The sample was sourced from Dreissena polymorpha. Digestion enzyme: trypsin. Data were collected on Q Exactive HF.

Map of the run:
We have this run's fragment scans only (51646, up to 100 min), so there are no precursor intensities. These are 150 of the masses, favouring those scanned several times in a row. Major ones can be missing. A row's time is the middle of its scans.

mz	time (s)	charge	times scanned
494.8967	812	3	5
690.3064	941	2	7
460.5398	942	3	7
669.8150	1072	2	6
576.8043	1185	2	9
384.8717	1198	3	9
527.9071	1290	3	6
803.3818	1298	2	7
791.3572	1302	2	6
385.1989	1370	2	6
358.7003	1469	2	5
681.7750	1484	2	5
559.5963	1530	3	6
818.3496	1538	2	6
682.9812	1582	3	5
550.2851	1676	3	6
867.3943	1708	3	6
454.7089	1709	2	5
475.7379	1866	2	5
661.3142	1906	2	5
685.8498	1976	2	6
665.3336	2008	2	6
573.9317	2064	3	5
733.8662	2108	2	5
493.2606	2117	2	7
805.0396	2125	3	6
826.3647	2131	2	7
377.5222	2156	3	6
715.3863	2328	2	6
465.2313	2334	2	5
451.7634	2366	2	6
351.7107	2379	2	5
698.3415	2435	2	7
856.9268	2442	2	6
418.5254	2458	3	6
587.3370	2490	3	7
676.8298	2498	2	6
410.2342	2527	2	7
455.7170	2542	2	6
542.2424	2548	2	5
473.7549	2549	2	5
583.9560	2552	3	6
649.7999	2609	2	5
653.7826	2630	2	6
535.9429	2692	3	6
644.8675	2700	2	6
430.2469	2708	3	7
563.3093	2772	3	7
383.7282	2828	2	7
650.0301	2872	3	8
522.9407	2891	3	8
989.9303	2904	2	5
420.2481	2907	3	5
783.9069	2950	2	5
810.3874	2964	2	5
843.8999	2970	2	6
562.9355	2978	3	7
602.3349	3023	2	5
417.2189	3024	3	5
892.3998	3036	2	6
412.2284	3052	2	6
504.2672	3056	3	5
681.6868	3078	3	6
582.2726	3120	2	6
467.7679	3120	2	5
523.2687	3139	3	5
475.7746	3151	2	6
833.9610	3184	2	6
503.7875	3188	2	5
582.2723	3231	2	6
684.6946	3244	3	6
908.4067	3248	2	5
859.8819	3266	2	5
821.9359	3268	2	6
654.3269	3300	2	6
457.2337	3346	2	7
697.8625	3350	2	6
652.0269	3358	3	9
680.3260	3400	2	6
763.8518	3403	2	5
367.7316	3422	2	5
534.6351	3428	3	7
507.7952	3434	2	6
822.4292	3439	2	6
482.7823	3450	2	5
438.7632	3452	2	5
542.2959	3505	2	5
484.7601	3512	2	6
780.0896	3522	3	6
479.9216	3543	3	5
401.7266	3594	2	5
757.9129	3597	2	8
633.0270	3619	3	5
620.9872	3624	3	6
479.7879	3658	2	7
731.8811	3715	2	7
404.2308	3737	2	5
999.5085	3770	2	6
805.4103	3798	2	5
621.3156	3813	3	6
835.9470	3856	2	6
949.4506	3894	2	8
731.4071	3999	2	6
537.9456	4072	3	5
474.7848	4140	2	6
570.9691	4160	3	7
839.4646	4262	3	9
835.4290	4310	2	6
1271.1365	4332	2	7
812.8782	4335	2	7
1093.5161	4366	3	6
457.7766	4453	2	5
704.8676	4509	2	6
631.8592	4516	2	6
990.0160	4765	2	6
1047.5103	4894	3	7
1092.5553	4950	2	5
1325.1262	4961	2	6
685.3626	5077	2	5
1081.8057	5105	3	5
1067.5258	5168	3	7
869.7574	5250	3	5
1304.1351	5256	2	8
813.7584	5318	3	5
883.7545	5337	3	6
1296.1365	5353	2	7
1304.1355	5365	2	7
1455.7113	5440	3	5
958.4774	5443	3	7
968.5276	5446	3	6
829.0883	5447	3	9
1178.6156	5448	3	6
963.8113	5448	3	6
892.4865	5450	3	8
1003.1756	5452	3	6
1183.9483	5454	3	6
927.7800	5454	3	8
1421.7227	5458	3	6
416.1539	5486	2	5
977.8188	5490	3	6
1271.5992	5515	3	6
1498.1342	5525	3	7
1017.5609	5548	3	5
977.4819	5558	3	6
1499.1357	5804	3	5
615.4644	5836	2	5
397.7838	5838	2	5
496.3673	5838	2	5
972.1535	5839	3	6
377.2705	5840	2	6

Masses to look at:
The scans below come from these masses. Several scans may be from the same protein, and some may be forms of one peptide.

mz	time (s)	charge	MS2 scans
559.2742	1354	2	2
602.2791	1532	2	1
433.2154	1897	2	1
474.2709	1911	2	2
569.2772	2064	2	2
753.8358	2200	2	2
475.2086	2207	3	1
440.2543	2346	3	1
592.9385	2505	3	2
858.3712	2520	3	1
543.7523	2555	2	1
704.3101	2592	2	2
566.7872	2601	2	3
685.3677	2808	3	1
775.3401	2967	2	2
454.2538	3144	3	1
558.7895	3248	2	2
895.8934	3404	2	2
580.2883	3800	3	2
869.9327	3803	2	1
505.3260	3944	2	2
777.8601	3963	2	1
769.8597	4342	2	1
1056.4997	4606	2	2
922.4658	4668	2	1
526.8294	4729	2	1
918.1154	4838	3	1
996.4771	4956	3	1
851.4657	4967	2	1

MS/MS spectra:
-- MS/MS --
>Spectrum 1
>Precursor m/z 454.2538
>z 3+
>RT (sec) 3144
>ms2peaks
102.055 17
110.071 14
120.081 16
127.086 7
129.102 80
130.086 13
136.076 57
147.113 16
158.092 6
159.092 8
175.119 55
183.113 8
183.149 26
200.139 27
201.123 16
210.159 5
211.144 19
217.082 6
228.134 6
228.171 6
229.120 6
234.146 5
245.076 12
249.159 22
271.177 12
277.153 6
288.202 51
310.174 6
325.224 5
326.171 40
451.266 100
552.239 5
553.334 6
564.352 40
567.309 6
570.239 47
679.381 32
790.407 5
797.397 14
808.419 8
Sequences that fit: {"KVPLDEDLYIR": 0.99}
Protein: ZP domain-containing protein (DPMN_170391, A0A9D4IEJ2)
Peaks accounted for:
mz,ion
175.119,y1
288.202,y2
451.266,y3
564.352,y4
679.381,y5
808.419,y6
228.171,b2
325.224,b3
553.334,b5
797.397,b7
158.092,y1-NH3
271.177,y2-NH3
790.407,y6-H2O
210.159,b2-H2O
211.144,b2-NH3
201.123,internal-LD-CO
217.082,internal-DE-CO
229.120,internal-LD
245.076,internal-DE
249.159,internal-LY-CO
277.153,internal-LY
326.171,internal-PLD
570.239,internal-PLDED
102.055,immonium E
136.076,immonium Y

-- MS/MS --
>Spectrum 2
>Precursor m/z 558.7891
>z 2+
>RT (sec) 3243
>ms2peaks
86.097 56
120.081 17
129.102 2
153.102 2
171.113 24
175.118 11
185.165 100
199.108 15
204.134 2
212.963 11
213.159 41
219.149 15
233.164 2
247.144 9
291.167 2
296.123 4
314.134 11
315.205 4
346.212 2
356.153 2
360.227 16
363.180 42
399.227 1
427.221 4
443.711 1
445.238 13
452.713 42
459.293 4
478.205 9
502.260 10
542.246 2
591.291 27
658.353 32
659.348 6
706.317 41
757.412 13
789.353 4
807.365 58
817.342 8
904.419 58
Sequences that fit: {"LVPTDLDGMR": 0.99}
Protein: Uncharacterized protein (DPMN_026950, A0A9D4RET4)
Peaks accounted for:
mz,ion
175.118,y1
363.180,y3
478.205,y4
591.291,y5
706.317,y6
807.365,y7
904.419,y8
452.713,y8^2
213.159,b2
789.353,y7-H2O
443.711,y8-H2O^2
185.165,a2
171.113,internal-PT-CO
199.108,internal-PT
296.123,internal-PTD-H2O
314.134,internal-PTD
427.221,internal-PTDL
542.246,internal-PTDLD
86.097,immonium L/I
Further peaks fit a co-eluting peptide: VIFVVGGPGSGK, charge 2, m/z 558.82; its peaks: y2 204.134, y3 291.167, b3 360.227, y5 445.238, b4 459.293, y6 502.260, y8 658.353

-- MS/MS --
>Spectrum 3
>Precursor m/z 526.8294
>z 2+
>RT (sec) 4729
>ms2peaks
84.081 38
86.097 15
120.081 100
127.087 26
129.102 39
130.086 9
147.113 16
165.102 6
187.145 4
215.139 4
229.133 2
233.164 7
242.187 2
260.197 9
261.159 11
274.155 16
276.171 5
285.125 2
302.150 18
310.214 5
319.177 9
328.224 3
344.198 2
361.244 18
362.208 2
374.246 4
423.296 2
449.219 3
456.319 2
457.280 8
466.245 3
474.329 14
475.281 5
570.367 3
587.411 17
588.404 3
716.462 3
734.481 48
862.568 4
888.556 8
Sequences that fit: {"FK(+43.01)FLLTLK": 0.85}
Protein: Uncharacterized protein (DPMN_026950, A0A9D4RET4)
Peaks accounted for:
mz,ion
147.113,y1
260.197,y2
361.244,y3
474.329,y4
587.411,y5
734.481,y6
319.177,b2
466.245,b3
129.102,y1-H2O
130.086,y1-NH3
242.187,y2-H2O
456.319,y4-H2O
888.556,y7-NH3
302.150,b2-NH3
449.219,b3-NH3
187.145,internal-LT-CO
215.139,internal-LT
233.164,internal-FL-CO
261.159,internal-FL
310.214,internal-LLT-H2O
328.224,internal-LLT
374.246,internal-FLL
84.081,immonium K-NH3
86.097,immonium L/I
120.081,immonium F

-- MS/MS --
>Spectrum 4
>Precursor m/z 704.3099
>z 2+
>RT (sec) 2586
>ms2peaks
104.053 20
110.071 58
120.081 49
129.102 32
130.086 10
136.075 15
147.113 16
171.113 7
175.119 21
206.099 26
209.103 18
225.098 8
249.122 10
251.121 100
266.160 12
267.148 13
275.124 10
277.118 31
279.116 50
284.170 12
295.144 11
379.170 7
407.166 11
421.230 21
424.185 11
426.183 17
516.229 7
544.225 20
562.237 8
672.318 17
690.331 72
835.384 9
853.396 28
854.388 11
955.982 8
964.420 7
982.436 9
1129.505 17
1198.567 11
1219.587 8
Sequences that fit: {"MFFEYPGDHHK": 0.99}
Protein: Uncharacterized protein (DPMN_163179, A0A9D4ERL0)
Peaks accounted for:
mz,ion
147.113,y1
284.170,y2
421.230,y3
690.331,y6
853.396,y7
982.436,y8
1129.505,y9
279.116,b2
426.183,b3
129.102,y1-H2O
130.086,y1-NH3
266.160,y2-H2O
267.148,y2-NH3
672.318,y6-H2O
835.384,y7-H2O
964.420,y8-H2O
251.121,a2
249.122,internal-FE-CO
275.124,internal-HH
277.118,internal-FE
295.144,internal-FF
407.166,internal-PGDH
424.185,internal-FFE
544.225,internal-PGDHH
104.053,immonium M
110.071,immonium H
120.081,immonium F
136.075,immonium Y

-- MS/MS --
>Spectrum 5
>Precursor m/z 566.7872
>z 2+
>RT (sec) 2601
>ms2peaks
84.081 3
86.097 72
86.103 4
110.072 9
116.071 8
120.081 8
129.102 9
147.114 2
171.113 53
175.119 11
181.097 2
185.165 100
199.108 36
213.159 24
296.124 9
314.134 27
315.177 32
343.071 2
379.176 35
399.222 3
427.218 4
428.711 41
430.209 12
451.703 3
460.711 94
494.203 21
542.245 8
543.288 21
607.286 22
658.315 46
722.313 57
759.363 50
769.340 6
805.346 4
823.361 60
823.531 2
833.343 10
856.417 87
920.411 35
Relative to scan 2, this peptide measures about 16.00 Da heavier. Shared peaks include scan 2's b2 and y1. Shifted by that mass: that scan's y3 to 379.176, y4 to 494.203, y5 to 607.286, y6 to 722.313, y7 to 823.361.
Sequences that fit: {"LVPTDLDGM(+15.99)R": 0.99}
Protein: Uncharacterized protein (DPMN_026950, A0A9D4RET4)
Peaks accounted for:
mz,ion
175.119,y1
379.176,y3
494.203,y4
607.286,y5
722.313,y6
823.361,y7
920.411,y8
460.711,y8^2
213.159,b2
315.177,y3-CH4SO
543.288,y5-CH4SO
658.315,y6-CH4SO
759.363,y7-CH4SO
805.346,y7-H2O
856.417,y8-CH4SO
428.711,y8-CH4SO^2
451.703,y8-H2O^2
185.165,a2
171.113,internal-PT-CO
181.097,internal-PT-H2O
199.108,internal-PT
296.124,internal-PTD-H2O
314.134,internal-PTD
427.218,internal-PTDL
542.245,internal-PTDLD
86.097,immonium L/I

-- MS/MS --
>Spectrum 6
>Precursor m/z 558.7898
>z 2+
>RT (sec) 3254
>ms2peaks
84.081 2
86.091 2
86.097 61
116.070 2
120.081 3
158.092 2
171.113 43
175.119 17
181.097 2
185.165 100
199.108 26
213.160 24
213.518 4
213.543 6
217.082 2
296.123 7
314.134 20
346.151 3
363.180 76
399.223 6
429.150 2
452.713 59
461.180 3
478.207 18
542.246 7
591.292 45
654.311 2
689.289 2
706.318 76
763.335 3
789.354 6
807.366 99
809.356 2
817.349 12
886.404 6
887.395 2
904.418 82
The same precursor as scan 2 and at about the same time. The peaks in common include that scan's y1, y3, y4, y5, y6, y7, y8 and y8^2.
Sequences that fit: {"LVPTDLDGMR": 0.99}
Protein: Uncharacterized protein (DPMN_026950, A0A9D4RET4)
Peaks accounted for:
mz,ion
175.119,y1
363.180,y3
478.207,y4
591.292,y5
706.318,y6
807.366,y7
904.418,y8
452.713,y8^2
213.160,b2
158.092,y1-NH3
346.151,y3-NH3
461.180,y4-NH3
689.289,y6-NH3
789.354,y7-H2O
886.404,y8-H2O
887.395,y8-NH3
185.165,a2
171.113,internal-PT-CO
181.097,internal-PT-H2O
199.108,internal-PT
217.082,internal-TD
296.123,internal-PTD-H2O
314.134,internal-PTD
542.246,internal-PTDLD
86.097,immonium L/I

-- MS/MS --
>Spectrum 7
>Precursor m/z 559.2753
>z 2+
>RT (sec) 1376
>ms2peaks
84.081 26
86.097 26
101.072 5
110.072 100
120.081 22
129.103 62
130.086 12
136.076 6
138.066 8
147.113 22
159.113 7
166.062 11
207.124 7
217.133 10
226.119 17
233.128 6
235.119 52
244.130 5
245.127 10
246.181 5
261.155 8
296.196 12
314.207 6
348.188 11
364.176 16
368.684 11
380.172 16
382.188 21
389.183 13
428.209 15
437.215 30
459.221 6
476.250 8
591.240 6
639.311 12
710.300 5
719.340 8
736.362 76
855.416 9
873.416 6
Sequences that fit: {"FPHPYQSNK": 0.99}
Protein: Uncharacterized protein (DPMN_163179, A0A9D4ERL0)
Peaks accounted for:
mz,ion
147.113,y1
261.155,y2
348.188,y3
476.250,y4
639.311,y5
736.362,y6
368.684,y6^2
873.416,y7
437.215,y7^2
245.127,b2
382.188,b3
129.103,y1-H2O
130.086,y1-NH3
244.130,y2-NH3
459.221,y4-NH3
719.340,y6-NH3
855.416,y7-H2O
428.209,y7-H2O^2
364.176,b3-H2O
217.133,a2
207.124,internal-PH-CO
235.119,internal-PH
389.183,internal-PYQ
84.081,immonium K-NH3
101.072,immonium Q
110.072,immonium H
120.081,immonium F
136.076,immonium Y

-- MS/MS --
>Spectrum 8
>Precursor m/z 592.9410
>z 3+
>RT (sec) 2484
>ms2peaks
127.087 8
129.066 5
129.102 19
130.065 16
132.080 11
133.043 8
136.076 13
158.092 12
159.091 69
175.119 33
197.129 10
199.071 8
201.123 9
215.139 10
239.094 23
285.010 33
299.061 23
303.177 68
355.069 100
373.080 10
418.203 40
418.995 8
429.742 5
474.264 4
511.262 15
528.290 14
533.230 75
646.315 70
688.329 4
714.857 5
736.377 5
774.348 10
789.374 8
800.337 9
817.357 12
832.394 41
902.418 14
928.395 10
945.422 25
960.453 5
Sequences that fit: {"ARK(+43.01)EC(+57.02)EQWLDDAGR": 0.80, "(+43.01)-ARKEC(+57.02)EQWLDDAGR": 0.05}
Protein: Uncharacterized protein (DPMN_026950, A0A9D4RET4)
Fragments explained for the leading candidate:
mz,ion
175.119,y1
303.177,y3
418.203,y4
533.230,y5
646.315,y6
832.394,y7
960.453,y8
528.290,b4
817.357,b6
945.422,b7
158.092,y1-NH3
511.262,b4-NH3
800.337,b6-NH3
928.395,b7-NH3
129.066,internal-AG
133.043,immonium C(cam)
159.091,immonium W

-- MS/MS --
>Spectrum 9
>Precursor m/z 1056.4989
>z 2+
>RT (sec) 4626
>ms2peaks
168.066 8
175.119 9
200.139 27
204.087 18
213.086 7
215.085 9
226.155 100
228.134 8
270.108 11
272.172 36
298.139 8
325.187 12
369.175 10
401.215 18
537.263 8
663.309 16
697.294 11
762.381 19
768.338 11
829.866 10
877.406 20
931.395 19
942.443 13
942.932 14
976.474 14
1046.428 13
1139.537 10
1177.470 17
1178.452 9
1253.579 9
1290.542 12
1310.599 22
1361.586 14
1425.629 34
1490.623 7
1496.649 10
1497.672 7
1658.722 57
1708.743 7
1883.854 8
Sequences that fit: {"NLPTPVDALMEYAC(+57.02)NFEK": 0.40}
Peaks accounted for:
mz,ion
537.263,y4
697.294,y5
768.338,y6
931.395,y7
1490.623,y12
942.932,y16^2
228.134,b2
325.187,b3
200.139,a2

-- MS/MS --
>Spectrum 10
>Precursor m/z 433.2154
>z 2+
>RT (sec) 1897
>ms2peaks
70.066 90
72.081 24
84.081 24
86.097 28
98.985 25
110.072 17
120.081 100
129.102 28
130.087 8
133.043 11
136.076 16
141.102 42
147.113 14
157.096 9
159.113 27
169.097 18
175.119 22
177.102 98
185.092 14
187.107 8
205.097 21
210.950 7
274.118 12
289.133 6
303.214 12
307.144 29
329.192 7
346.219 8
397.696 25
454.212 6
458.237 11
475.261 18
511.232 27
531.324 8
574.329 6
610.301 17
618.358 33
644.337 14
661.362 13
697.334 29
Sequences that fit: {"APSVGFC(+57.02)K": 0.99}
Protein: Uncharacterized protein (DPMN_141962, A0A9D4JI70)
Peaks accounted for:
mz,ion
147.113,y1
307.144,y2
454.212,y3
511.232,y4
610.301,y5
697.334,y6
397.696,y7^2
169.097,b2
129.102,y1-H2O
130.087,y1-NH3
289.133,y2-H2O
141.102,a2
157.096,internal-VG
159.113,internal-SV-CO
177.102,internal-GF-CO
185.092,internal-PS
187.107,internal-SV
205.097,internal-GF
70.066,immonium P
72.081,immonium V
84.081,immonium K-NH3
120.081,immonium F
133.043,immonium C(cam)

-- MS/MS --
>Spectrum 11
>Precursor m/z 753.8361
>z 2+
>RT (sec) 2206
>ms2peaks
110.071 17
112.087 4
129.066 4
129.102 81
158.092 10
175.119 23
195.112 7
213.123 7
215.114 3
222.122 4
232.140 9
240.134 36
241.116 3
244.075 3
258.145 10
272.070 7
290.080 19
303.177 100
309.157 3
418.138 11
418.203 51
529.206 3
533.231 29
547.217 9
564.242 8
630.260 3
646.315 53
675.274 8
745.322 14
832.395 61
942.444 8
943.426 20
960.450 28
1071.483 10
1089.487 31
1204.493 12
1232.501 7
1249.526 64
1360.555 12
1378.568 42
Sequences that fit: {"KEC(+57.02)EQWLDDAGR": 0.99}
Protein: Uncharacterized protein (DPMN_026950, A0A9D4RET4)
Peaks accounted for:
mz,ion
175.119,y1
232.140,y2
303.177,y3
418.203,y4
533.231,y5
646.315,y6
832.395,y7
960.450,y8
1249.526,y10
1378.568,y11
258.145,b2
547.217,b4
675.274,b5
1204.493,b9
158.092,y1-NH3
215.114,y2-NH3
942.444,y8-H2O
943.426,y8-NH3
1071.483,y9-H2O
1232.501,y10-NH3
1360.555,y11-H2O
240.134,b2-H2O
241.116,b2-NH3
529.206,b4-H2O
745.322,precursor-NH3^2
129.066,internal-AG
272.070,internal-EC(+57.02)-H2O
290.080,internal-EC(+57.02)
418.138,internal-C(+57.02)EQ
112.087,immonium R-NH3

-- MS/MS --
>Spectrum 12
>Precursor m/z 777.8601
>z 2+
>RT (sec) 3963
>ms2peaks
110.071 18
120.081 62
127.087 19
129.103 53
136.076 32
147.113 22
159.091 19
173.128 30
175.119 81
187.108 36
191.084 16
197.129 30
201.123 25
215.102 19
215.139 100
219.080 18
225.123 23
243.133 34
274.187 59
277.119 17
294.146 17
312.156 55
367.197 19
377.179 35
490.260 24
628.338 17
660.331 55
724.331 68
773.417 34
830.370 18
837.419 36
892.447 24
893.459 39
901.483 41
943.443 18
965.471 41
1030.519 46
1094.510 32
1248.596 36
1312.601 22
Sequences that fit: {"ELSMEQLSM(+15.99)LSDR": 0.99}
Protein: Uncharacterized protein (DPMN_026950, A0A9D4RET4)
Peaks accounted for:
mz,ion
175.119,y1
377.179,y3
490.260,y4
724.331,y6
837.419,y7
965.471,y8
1094.510,y9
1312.601,y11
243.133,b2
660.331,y6-CH4SO
773.417,y7-CH4SO
1030.519,y9-CH4SO
1248.596,y11-CH4SO
225.123,b2-H2O
312.156,b3-H2O
215.139,a2

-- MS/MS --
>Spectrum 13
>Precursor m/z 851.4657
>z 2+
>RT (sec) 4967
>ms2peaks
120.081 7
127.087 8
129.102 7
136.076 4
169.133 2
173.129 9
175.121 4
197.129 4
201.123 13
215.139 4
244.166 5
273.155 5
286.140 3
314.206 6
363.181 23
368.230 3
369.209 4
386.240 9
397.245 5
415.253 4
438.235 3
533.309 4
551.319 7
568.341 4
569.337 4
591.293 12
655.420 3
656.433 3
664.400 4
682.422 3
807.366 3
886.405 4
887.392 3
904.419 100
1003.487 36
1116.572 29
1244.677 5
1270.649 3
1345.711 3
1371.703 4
Against scan 6, the neutral mass is about 585.35 Da heavier. Recurring here: that scan's y1, y3, y5, y7 and y8.
Sequences that fit: {"SLLTK(+43.01)LVPTDLDGMR": 0.90}
Protein: Uncharacterized protein (DPMN_026950, A0A9D4RET4)
Peaks accounted for:
mz,ion
175.121,y1
363.181,y3
591.293,y5
807.366,y7
904.419,y8
1003.487,y9
1116.572,y10
201.123,b2
314.206,b3
415.253,b4
886.405,y8-H2O
887.392,y8-NH3
1270.649,y11-NH3
1371.703,y12-NH3
397.245,b4-H2O
568.341,b5-H2O
173.129,a2
169.133,internal-VP-CO
197.129,internal-VP
215.139,internal-LT
273.155,internal-TK(+43.01)
286.140,internal-LDG
368.230,internal-LTK(+43.01)-H2O
386.240,internal-LTK(+43.01)

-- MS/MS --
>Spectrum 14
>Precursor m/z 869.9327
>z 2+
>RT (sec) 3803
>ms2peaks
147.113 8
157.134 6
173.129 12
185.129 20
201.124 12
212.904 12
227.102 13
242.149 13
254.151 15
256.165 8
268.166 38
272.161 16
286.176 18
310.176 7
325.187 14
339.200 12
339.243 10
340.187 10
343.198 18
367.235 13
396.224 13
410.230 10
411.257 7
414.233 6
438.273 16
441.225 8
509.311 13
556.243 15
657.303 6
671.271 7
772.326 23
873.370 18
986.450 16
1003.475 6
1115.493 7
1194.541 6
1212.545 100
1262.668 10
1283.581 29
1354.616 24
Sequences that fit: {"LATVAAPELTTDDMYK": 0.99}
Protein: Uncharacterized protein (DPMN_026950, A0A9D4RET4)
Peaks accounted for:
mz,ion
147.113,y1
310.176,y2
556.243,y4
671.271,y5
772.326,y6
873.370,y7
986.450,y8
1115.493,y9
1212.545,y10
1283.581,y11
1354.616,y12
185.129,b2
286.176,b3
1194.541,y10-H2O
268.166,b3-H2O
367.235,b4-H2O
438.273,b5-H2O
509.311,b6-H2O
157.134,a2
173.129,internal-TV-CO
201.124,internal-TV
227.102,internal-PE
242.149,internal-VAA
254.151,internal-ATV-H2O
272.161,internal-ATV
339.200,internal-VAAP
340.187,internal-PEL
343.198,internal-ATVA

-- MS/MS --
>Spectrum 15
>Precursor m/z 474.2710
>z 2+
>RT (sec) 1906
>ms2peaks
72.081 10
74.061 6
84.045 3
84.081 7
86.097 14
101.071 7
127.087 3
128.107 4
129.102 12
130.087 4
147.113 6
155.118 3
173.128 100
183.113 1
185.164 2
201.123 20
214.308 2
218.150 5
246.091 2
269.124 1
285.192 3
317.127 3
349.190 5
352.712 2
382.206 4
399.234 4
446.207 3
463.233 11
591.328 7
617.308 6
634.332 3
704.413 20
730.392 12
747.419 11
Sequences that fit: {"TVLK(+43.01)NMAK": 0.85}
Protein: Uncharacterized protein (DPMN_026950, A0A9D4RET4)
Peaks accounted for:
mz,ion
147.113,y1
218.150,y2
349.190,y3
463.233,y4
634.332,y5
747.419,y6
201.123,b2
730.392,b6
129.102,y1-H2O
130.087,y1-NH3
446.207,y4-NH3
617.308,y5-NH3
183.113,b2-H2O
74.061,a1
173.128,a2
246.091,internal-NM
285.192,internal-LK(+43.01)
317.127,internal-NMA
399.234,internal-LK(+43.01)N
72.081,immonium V
84.081,immonium K-NH3
86.097,immonium L/I

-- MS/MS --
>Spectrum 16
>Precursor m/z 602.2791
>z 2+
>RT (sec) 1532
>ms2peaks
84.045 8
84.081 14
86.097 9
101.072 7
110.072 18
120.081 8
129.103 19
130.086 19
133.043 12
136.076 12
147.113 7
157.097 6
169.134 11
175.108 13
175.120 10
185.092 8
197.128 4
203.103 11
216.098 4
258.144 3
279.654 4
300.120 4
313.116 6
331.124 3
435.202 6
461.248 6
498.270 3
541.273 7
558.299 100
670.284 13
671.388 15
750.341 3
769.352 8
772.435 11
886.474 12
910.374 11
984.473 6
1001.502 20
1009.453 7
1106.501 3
Sequences that fit: {"PPVC(+57.02)TDVC(+57.02)QK": 0.99}
Protein: Uncharacterized protein (DPMN_026950, A0A9D4RET4)
Peaks accounted for:
mz,ion
147.113,y1
435.202,y3
750.341,y6
910.374,y7
1009.453,y8
1106.501,y9
670.284,b6
769.352,b7
129.103,y1-H2O
130.086,y1-NH3
258.144,y2-NH3
84.045,immonium Q-NH3
84.081,immonium K-NH3
101.072,immonium Q
133.043,immonium C(cam)

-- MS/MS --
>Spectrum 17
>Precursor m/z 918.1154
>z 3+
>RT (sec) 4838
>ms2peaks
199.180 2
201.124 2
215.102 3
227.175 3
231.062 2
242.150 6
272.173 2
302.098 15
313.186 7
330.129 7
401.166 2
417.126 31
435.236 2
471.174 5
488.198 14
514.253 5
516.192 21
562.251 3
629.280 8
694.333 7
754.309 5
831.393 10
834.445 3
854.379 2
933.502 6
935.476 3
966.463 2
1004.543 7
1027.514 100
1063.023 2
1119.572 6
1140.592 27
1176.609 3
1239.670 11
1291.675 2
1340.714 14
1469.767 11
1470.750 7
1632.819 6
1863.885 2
Sequences that fit: {"DADDVIIFGSSYETVIPVHC(+57.02)VYPR": 0.99}
Protein: ZP domain-containing protein (DPMN_170391, A0A9D4IEJ2)
Peaks accounted for:
mz,ion
272.173,y2
435.236,y3
694.333,y5
831.393,y6
1027.514,y8
514.253,y8^2
1140.592,y9
1239.670,y10
1340.714,y11
1469.767,y12
1632.819,y13
1863.885,y16
302.098,b3
417.126,b4
516.192,b5
629.280,b6
488.198,a5
199.180,internal-II-CO
201.124,internal-TV
215.102,internal-DV
227.175,internal-II
231.062,internal-DD
330.129,internal-DDV
401.166,internal-ADDV

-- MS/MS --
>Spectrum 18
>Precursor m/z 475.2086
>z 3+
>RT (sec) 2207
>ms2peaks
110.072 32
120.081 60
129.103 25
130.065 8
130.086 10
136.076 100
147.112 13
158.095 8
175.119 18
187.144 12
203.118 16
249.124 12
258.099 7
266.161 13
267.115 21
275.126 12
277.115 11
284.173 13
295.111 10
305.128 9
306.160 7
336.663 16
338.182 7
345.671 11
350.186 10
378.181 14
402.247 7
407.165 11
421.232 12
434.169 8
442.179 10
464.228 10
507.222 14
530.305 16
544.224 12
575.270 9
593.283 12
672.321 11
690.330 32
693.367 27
Compared with scan 4, this peptide measures about 16.00 Da heavier. Recurring here: scan 4's y1, y2, y3 and y6. Moved by the same mass: that scan's b2 to 295.111, b3 to 442.179.
Sequences that fit: {"M(+15.99)FFEYPGDHHK": 0.99}
Protein: Uncharacterized protein (DPMN_163179, A0A9D4ERL0)
Peaks accounted for:
mz,ion
147.112,y1
284.173,y2
421.232,y3
593.283,y5
690.330,y6
345.671,y6^2
295.111,b2
442.179,b3
129.103,y1-H2O
130.086,y1-NH3
266.161,y2-H2O
575.270,y5-H2O
672.321,y6-H2O
336.663,y6-H2O^2
378.181,b3-CH4SO
507.222,b4-CH4SO
267.115,a2
275.126,internal-HH
407.165,internal-PGDH
544.224,internal-PGDHH
110.072,immonium H
120.081,immonium F
136.076,immonium Y

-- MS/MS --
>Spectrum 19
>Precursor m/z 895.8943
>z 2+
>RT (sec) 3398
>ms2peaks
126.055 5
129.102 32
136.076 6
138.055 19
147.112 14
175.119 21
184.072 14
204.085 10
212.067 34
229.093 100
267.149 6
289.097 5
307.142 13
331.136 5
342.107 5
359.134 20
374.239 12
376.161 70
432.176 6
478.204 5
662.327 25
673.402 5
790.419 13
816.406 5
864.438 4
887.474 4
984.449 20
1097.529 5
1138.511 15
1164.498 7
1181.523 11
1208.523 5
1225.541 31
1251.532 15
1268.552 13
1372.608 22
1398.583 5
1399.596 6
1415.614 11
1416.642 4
Sequences that fit: {"NNFFSGC(+57.02)MK(+43.01)C(+57.02)QNLK": 0.65}
Protein: Uncharacterized protein (DPMN_026950, A0A9D4RET4), if the peptide is right
Peaks accounted for:
mz,ion
147.112,y1
374.239,y3
662.327,y5
1181.523,y9
1268.552,y10
1415.614,y11
229.093,b2
376.161,b3
129.102,y1-H2O
816.406,y6-NH3
1164.498,y9-NH3
1251.532,y10-NH3
1398.583,y11-NH3
212.067,b2-NH3
359.134,b3-NH3
289.097,internal-C(+57.02)Q
1399.596,y11-NH3 iso1

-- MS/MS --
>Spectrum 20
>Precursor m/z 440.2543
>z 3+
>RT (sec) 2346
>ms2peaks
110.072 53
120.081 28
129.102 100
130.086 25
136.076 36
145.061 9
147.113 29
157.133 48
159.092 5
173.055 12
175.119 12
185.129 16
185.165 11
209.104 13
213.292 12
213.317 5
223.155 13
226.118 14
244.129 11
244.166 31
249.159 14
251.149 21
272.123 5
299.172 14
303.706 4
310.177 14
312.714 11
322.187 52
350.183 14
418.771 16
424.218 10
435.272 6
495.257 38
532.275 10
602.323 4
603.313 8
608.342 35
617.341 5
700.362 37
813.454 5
Sequences that fit: {"ALLAHLPAGEQAK": 0.98}
Protein: Amidohydrolase-related domain-containing protein (DPMN_115926, A0A9D4QU82)
Peaks accounted for:
mz,ion
147.113,y1
532.275,y5
603.313,y6
700.362,y7
813.454,y8
185.129,b2
129.102,y1-H2O
130.086,y1-NH3
157.133,a2
226.118,internal-PAG
322.187,internal-LAH
435.272,internal-LLAH
110.072,immonium H

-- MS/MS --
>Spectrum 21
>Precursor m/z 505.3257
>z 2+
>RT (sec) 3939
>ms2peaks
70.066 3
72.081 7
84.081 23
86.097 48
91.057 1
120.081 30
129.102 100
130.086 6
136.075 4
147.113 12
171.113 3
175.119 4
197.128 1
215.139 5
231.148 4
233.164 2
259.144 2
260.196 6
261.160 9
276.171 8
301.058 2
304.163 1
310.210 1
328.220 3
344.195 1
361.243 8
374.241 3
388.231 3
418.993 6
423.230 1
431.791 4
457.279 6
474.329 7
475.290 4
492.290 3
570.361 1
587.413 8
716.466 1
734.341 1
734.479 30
Relative to scan 3, this peptide measures about 43.01 Da lighter. The peaks in common include that scan's y1, y2, y3, y4, y5 and y6. Shifted by that mass: scan 3's b2 to 276.171.
Sequences that fit: {"FKFLLTLK": 0.99}
Protein: Uncharacterized protein (DPMN_026950, A0A9D4RET4)
Peaks accounted for:
mz,ion
147.113,y1
260.196,y2
361.243,y3
474.329,y4
587.413,y5
734.479,y6
431.791,y7^2
276.171,b2
129.102,y1-H2O
130.086,y1-NH3
716.466,y6-H2O
259.144,b2-NH3
197.128,internal-LT-H2O
215.139,internal-LT
233.164,internal-FL-CO
261.160,internal-FL
310.210,internal-LLT-H2O
328.220,internal-LLT
374.241,internal-FLL
475.290,internal-FLLT
84.081,immonium K-NH3
86.097,immonium L/I
120.081,immonium F

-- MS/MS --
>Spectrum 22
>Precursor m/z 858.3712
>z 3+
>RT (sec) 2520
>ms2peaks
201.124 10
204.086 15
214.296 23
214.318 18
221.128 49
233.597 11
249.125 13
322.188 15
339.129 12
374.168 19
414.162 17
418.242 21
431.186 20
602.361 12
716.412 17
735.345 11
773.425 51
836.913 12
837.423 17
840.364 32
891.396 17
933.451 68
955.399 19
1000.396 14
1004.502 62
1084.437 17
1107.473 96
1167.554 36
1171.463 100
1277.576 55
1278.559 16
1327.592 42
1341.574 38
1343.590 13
Sequences that fit: {"FTDDC(+57.02)NKHDIC(+57.02)YAC(+57.02)GNALGVSR": 0.90}
Protein: Uncharacterized protein (DPMN_141962, A0A9D4JI70)
Peaks accounted for:
mz,ion
418.242,y4
602.361,y6
716.412,y7
773.425,y8
933.451,y9
1004.502,y10
1167.554,y11
1327.592,y12
249.125,b2
1000.396,b8-H2O
221.128,a2

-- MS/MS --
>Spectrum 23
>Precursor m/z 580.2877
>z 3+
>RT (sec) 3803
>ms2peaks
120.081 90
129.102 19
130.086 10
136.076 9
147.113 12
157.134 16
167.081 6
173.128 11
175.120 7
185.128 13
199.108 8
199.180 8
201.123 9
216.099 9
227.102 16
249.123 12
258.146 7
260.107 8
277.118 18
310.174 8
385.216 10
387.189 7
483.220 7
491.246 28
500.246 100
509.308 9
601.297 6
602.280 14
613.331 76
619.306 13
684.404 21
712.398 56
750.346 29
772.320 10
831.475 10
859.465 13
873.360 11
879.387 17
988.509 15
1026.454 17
Same neutral mass as scan 14, in a different charge state and at about the same time. Recurring here: that scan's b2, y1, y2, y6 and y7.
Sequences that fit: {"LATVAAPELTTDDMYK": 0.90}
Protein: Uncharacterized protein (DPMN_026950, A0A9D4RET4)
Peaks accounted for:
mz,ion
147.113,y1
310.174,y2
772.320,y6
873.360,y7
185.128,b2
129.102,y1-H2O
130.086,y1-NH3
509.308,b6-H2O
157.134,a2
136.076,immonium Y

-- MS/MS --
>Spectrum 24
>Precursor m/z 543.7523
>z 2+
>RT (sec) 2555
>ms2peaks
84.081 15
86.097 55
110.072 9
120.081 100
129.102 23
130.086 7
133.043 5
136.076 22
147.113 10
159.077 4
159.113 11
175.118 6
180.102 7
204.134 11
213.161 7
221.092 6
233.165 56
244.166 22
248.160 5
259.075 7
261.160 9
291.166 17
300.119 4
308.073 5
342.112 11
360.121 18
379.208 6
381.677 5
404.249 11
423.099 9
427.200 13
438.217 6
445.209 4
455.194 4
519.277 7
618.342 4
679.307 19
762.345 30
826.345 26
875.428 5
Sequences that fit: {"FLM(+15.99)C(+57.02)DLSGK": 0.99}
Protein: Uncharacterized protein (DPMN_163179, A0A9D4ERL0)
Peaks accounted for:
mz,ion
147.113,y1
204.134,y2
291.166,y3
404.249,y4
519.277,y5
679.307,y6
826.345,y7
261.160,b2
129.102,y1-H2O
130.086,y1-NH3
762.345,y7-CH4SO
875.428,y8-CH4SO
233.165,a2
308.073,internal-M(+15.99)C(+57.02)
423.099,internal-M(+15.99)C(+57.02)D
84.081,immonium K-NH3
86.097,immonium L/I
120.081,immonium F
133.043,immonium C(cam)

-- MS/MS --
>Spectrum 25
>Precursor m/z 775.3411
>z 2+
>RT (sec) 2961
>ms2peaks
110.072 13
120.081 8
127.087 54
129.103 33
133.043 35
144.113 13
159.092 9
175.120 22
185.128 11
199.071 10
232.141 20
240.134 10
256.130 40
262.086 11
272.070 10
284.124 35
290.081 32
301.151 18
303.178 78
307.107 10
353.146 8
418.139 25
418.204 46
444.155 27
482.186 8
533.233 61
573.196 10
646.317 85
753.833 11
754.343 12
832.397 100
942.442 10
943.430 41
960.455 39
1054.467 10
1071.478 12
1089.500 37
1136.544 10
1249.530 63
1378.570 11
Compared with scan 11, this peptide measures about 43.01 Da heavier. Shared peaks include that scan's y3, y4, y5, y6, y7, y8, y10 and y11. Moved by the same mass: scan 11's b2 to 301.151.
Sequences that fit: {"K(+43.01)EC(+57.02)EQWLDDAGR": 0.85, "(+43.01)-KEC(+57.02)EQWLDDAGR": 0.05}
Protein: Uncharacterized protein (DPMN_026950, A0A9D4RET4)
Fragments explained for the leading candidate:
mz,ion
175.120,y1
232.141,y2
303.178,y3
418.204,y4
533.233,y5
646.317,y6
832.397,y7
960.455,y8
1089.500,y9
1249.530,y10
1378.570,y11
301.151,b2
942.442,y8-H2O
943.430,y8-NH3
284.124,b2-NH3
444.155,b3-NH3
573.196,b4-NH3
144.113,a1
262.086,internal-EC(+57.02)-CO
272.070,internal-EC(+57.02)-H2O
290.081,internal-EC(+57.02)
418.139,internal-C(+57.02)EQ
133.043,immonium C(cam)
159.092,immonium W

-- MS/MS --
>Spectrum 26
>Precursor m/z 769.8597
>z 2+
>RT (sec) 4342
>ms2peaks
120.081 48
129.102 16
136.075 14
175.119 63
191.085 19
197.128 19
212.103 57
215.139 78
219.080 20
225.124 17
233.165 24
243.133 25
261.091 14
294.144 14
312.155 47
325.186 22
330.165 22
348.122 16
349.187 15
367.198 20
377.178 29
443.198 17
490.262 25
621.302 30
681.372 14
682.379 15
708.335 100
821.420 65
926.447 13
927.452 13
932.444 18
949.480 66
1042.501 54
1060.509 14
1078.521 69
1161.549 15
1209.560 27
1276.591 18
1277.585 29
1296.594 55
Relative to scan 12, this peptide measures about 16.00 Da lighter. Recurring here: scan 12's b2, y1, y3 and y4. Shifted by that mass: scan 12's y6 to 708.335, y7 to 821.420, y8 to 949.480, y9 to 1078.521, y11 to 1296.594.
Sequences that fit: {"ELSMEQLSMLSDR": 0.99}
Protein: Uncharacterized protein (DPMN_026950, A0A9D4RET4)
Peaks accounted for:
mz,ion
175.119,y1
377.178,y3
490.262,y4
621.302,y5
708.335,y6
821.420,y7
949.480,y8
1078.521,y9
1209.560,y10
1296.594,y11
243.133,b2
330.165,b3
932.444,y8-NH3
1060.509,y9-H2O
225.124,b2-H2O
312.155,b3-H2O
443.198,b4-H2O
215.139,a2
191.085,internal-SM-CO
219.080,internal-SM
261.091,internal-ME
348.122,internal-SME

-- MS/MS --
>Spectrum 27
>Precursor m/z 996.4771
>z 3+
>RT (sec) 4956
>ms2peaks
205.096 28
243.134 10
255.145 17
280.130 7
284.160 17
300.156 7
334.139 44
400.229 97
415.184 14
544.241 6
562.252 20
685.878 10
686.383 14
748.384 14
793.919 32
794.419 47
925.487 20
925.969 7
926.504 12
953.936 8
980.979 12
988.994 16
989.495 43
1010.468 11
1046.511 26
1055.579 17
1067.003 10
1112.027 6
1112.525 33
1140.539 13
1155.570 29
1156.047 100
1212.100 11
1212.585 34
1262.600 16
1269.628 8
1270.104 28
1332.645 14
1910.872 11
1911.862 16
Sequences that fit: {"FGELDISMDQFDSEAFARPLSLDGAPR selected as M+3": 0.85}
Protein: ZP domain-containing protein (DPMN_170391, A0A9D4IEJ2)
Peaks accounted for:
mz,ion
400.229,y4
685.878,y13^2
793.919,y15^2
988.994,y18^2
1046.511,y19^2
1112.027,y20^2
1212.100,y22^2
205.096,b2
334.139,b3
562.252,b5
255.145,y2-NH3
544.241,b5-H2O
300.156,internal-GEL
415.184,internal-GELD
686.383,y13^2 iso1
794.419,y15^2 iso1
989.495,y18^2 iso1
1112.525,y20^2 iso1

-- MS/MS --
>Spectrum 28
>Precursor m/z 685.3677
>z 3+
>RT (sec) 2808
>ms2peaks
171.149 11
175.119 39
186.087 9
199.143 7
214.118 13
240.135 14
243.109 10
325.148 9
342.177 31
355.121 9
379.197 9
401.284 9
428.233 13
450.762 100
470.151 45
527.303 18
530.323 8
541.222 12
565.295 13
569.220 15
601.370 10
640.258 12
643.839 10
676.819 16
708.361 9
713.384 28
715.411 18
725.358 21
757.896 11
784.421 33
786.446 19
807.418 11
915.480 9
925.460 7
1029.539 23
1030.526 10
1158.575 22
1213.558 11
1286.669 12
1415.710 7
Sequences that fit: {"VNQVVVEKENEANAELIR": 0.50, "VNQVVVEKENEANAELLR": 0.50}
Protein: Sushi domain-containing protein (DPMN_063410, A0A9D4CBD6)
Fragments explained for the leading candidate:
mz,ion
175.119,y1
401.284,y3
530.323,y4
601.370,y5
715.411,y6
786.446,y7
915.480,y8
1029.539,y9
1158.575,y10
1286.669,y11
643.839,y11^2
1415.710,y12
708.361,y12^2
757.896,y13^2
807.418,y14^2
214.118,b2
342.177,b3
325.148,b3-NH3

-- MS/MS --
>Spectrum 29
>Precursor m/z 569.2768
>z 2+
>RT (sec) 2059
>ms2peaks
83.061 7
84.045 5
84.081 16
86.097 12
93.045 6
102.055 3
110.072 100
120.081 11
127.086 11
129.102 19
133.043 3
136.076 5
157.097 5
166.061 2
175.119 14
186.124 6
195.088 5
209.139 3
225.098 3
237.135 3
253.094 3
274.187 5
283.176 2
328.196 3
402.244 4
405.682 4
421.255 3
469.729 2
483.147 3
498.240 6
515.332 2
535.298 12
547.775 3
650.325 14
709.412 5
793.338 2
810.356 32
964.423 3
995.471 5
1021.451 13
Sequences that fit: not identified

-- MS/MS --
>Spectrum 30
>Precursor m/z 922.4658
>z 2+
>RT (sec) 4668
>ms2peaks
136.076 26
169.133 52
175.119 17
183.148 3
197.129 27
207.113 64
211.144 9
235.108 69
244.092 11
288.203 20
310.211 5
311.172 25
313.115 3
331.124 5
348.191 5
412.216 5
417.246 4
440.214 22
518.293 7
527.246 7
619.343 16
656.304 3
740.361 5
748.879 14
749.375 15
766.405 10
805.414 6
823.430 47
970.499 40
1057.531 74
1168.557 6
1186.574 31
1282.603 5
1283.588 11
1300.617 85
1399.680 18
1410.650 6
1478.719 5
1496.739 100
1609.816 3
Sequences that fit: {"AYLPVNESFGFTTELR": 0.99}
Protein: Elongation factor EFG domain-containing protein (DPMN_107684, A0A9D4QL98)
Peaks accounted for:
mz,ion
175.119,y1
288.203,y2
417.246,y3
518.293,y4
619.343,y5
766.405,y6
823.430,y7
970.499,y8
1057.531,y9
1186.574,y10
1300.617,y11
1399.680,y12
1496.739,y13
748.879,y13^2
1609.816,y14
805.414,y14^2
235.108,b2
348.191,b3
1168.557,y10-H2O
1282.603,y11-H2O
1283.588,y11-NH3
1478.719,y13-H2O
740.361,y13-NH3^2
1410.650,b13-NH3
207.113,a2
169.133,internal-PV-CO
183.148,internal-LP-CO
197.129,internal-PV
211.144,internal-LP
244.092,internal-NE
310.211,internal-LPV
311.172,internal-PVN
313.115,internal-NES-H2O
331.124,internal-NES
440.214,internal-PVNE
527.246,internal-PVNES
136.076,immonium Y
749.375,y13^2 iso1

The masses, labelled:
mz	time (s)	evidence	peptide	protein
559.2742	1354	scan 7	FPHPYQSNK	Uncharacterized protein (A0A9D4ERL0)
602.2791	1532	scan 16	PPVC(+57.02)TDVC(+57.02)QK	Uncharacterized protein (A0A9D4RET4)
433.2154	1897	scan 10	APSVGFC(+57.02)K	Uncharacterized protein (A0A9D4JI70)
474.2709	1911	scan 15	TVLK(+43.01)NMAK	Uncharacterized protein (A0A9D4RET4)
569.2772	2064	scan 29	no label	-
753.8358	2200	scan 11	KEC(+57.02)EQWLDDAGR	Uncharacterized protein (A0A9D4RET4)
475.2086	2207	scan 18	M(+15.99)FFEYPGDHHK	Uncharacterized protein (A0A9D4ERL0)
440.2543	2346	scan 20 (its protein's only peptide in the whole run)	ALLAHLPAGEQAK	Amidohydrolase-related domain-containing protein (A0A9D4QU82) (rests on one peptide)
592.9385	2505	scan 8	ARK(+43.01)EC(+57.02)EQWLDDAGR (site uncertain)	Uncharacterized protein (A0A9D4RET4)
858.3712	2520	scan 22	FTDDC(+57.02)NKHDIC(+57.02)YAC(+57.02)GNALGVSR	Uncharacterized protein (A0A9D4JI70)
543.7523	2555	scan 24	FLM(+15.99)C(+57.02)DLSGK	Uncharacterized protein (A0A9D4ERL0)
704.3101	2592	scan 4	MFFEYPGDHHK	Uncharacterized protein (A0A9D4ERL0)
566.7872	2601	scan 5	LVPTDLDGM(+15.99)R	Uncharacterized protein (A0A9D4RET4)
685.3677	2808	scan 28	VNQVVVEKENEANAELIR (I or L uncertain)	Sushi domain-containing protein (A0A9D4CBD6)
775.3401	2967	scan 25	K(+43.01)EC(+57.02)EQWLDDAGR (site uncertain)	Uncharacterized protein (A0A9D4RET4)
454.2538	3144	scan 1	KVPLDEDLYIR	ZP domain-containing protein (A0A9D4IEJ2)
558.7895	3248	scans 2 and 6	LVPTDLDGMR	Uncharacterized protein (A0A9D4RET4)
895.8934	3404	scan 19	NNFFSGC(+57.02)MK(+43.01)C(+57.02)QNLK (uncertain)	Uncharacterized protein (A0A9D4RET4), if the peptide is right
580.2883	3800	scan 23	LATVAAPELTTDDMYK	Uncharacterized protein (A0A9D4RET4)
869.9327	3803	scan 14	LATVAAPELTTDDMYK	Uncharacterized protein (A0A9D4RET4)
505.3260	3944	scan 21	FKFLLTLK	Uncharacterized protein (A0A9D4RET4)
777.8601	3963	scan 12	ELSMEQLSM(+15.99)LSDR	Uncharacterized protein (A0A9D4RET4)
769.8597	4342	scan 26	ELSMEQLSMLSDR	Uncharacterized protein (A0A9D4RET4)
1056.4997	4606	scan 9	NLPTPVDALMEYAC(+57.02)NFEK (only a guess)	-
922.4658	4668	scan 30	AYLPVNESFGFTTELR	Elongation factor EFG domain-containing protein (A0A9D4QL98)
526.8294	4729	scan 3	FK(+43.01)FLLTLK	Uncharacterized protein (A0A9D4RET4)
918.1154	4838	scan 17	DADDVIIFGSSYETVIPVHC(+57.02)VYPR	ZP domain-containing protein (A0A9D4IEJ2)
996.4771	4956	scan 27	FGELDISMDQFDSEAFARPLSLDGAPR selected as M+3	ZP domain-containing protein (A0A9D4IEJ2)
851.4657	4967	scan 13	SLLTK(+43.01)LVPTDLDGMR	Uncharacterized protein (A0A9D4RET4)

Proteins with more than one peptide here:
- Scans 1, 17 and 27: 3 peptides of ZP domain-containing protein (DPMN_170391, A0A9D4IEJ2). These scans cover residues 108-131 and 153-190 of its 351 residues.
- Scans 2, 3, 5, 6, 8, 11, 12, 13, 14, 15, 16, 21, 23, 25 and 26: 9 peptides of Uncharacterized protein (DPMN_026950, A0A9D4RET4). These scans cover residues 9-18, 104-119, 138-174, 182-189 and 444-456 of its 621 residues. Scan 19 may belong here too.
- Scans 4, 7, 18 and 24: 3 peptides of Uncharacterized protein (DPMN_163179, A0A9D4ERL0). These scans cover residues 517-534 and 586-596 of its 724 residues.
- Scans 10 and 22: 2 peptides of Uncharacterized protein (DPMN_141962, A0A9D4JI70). These scans cover residues 42-63 and 111-118 of its 126 residues.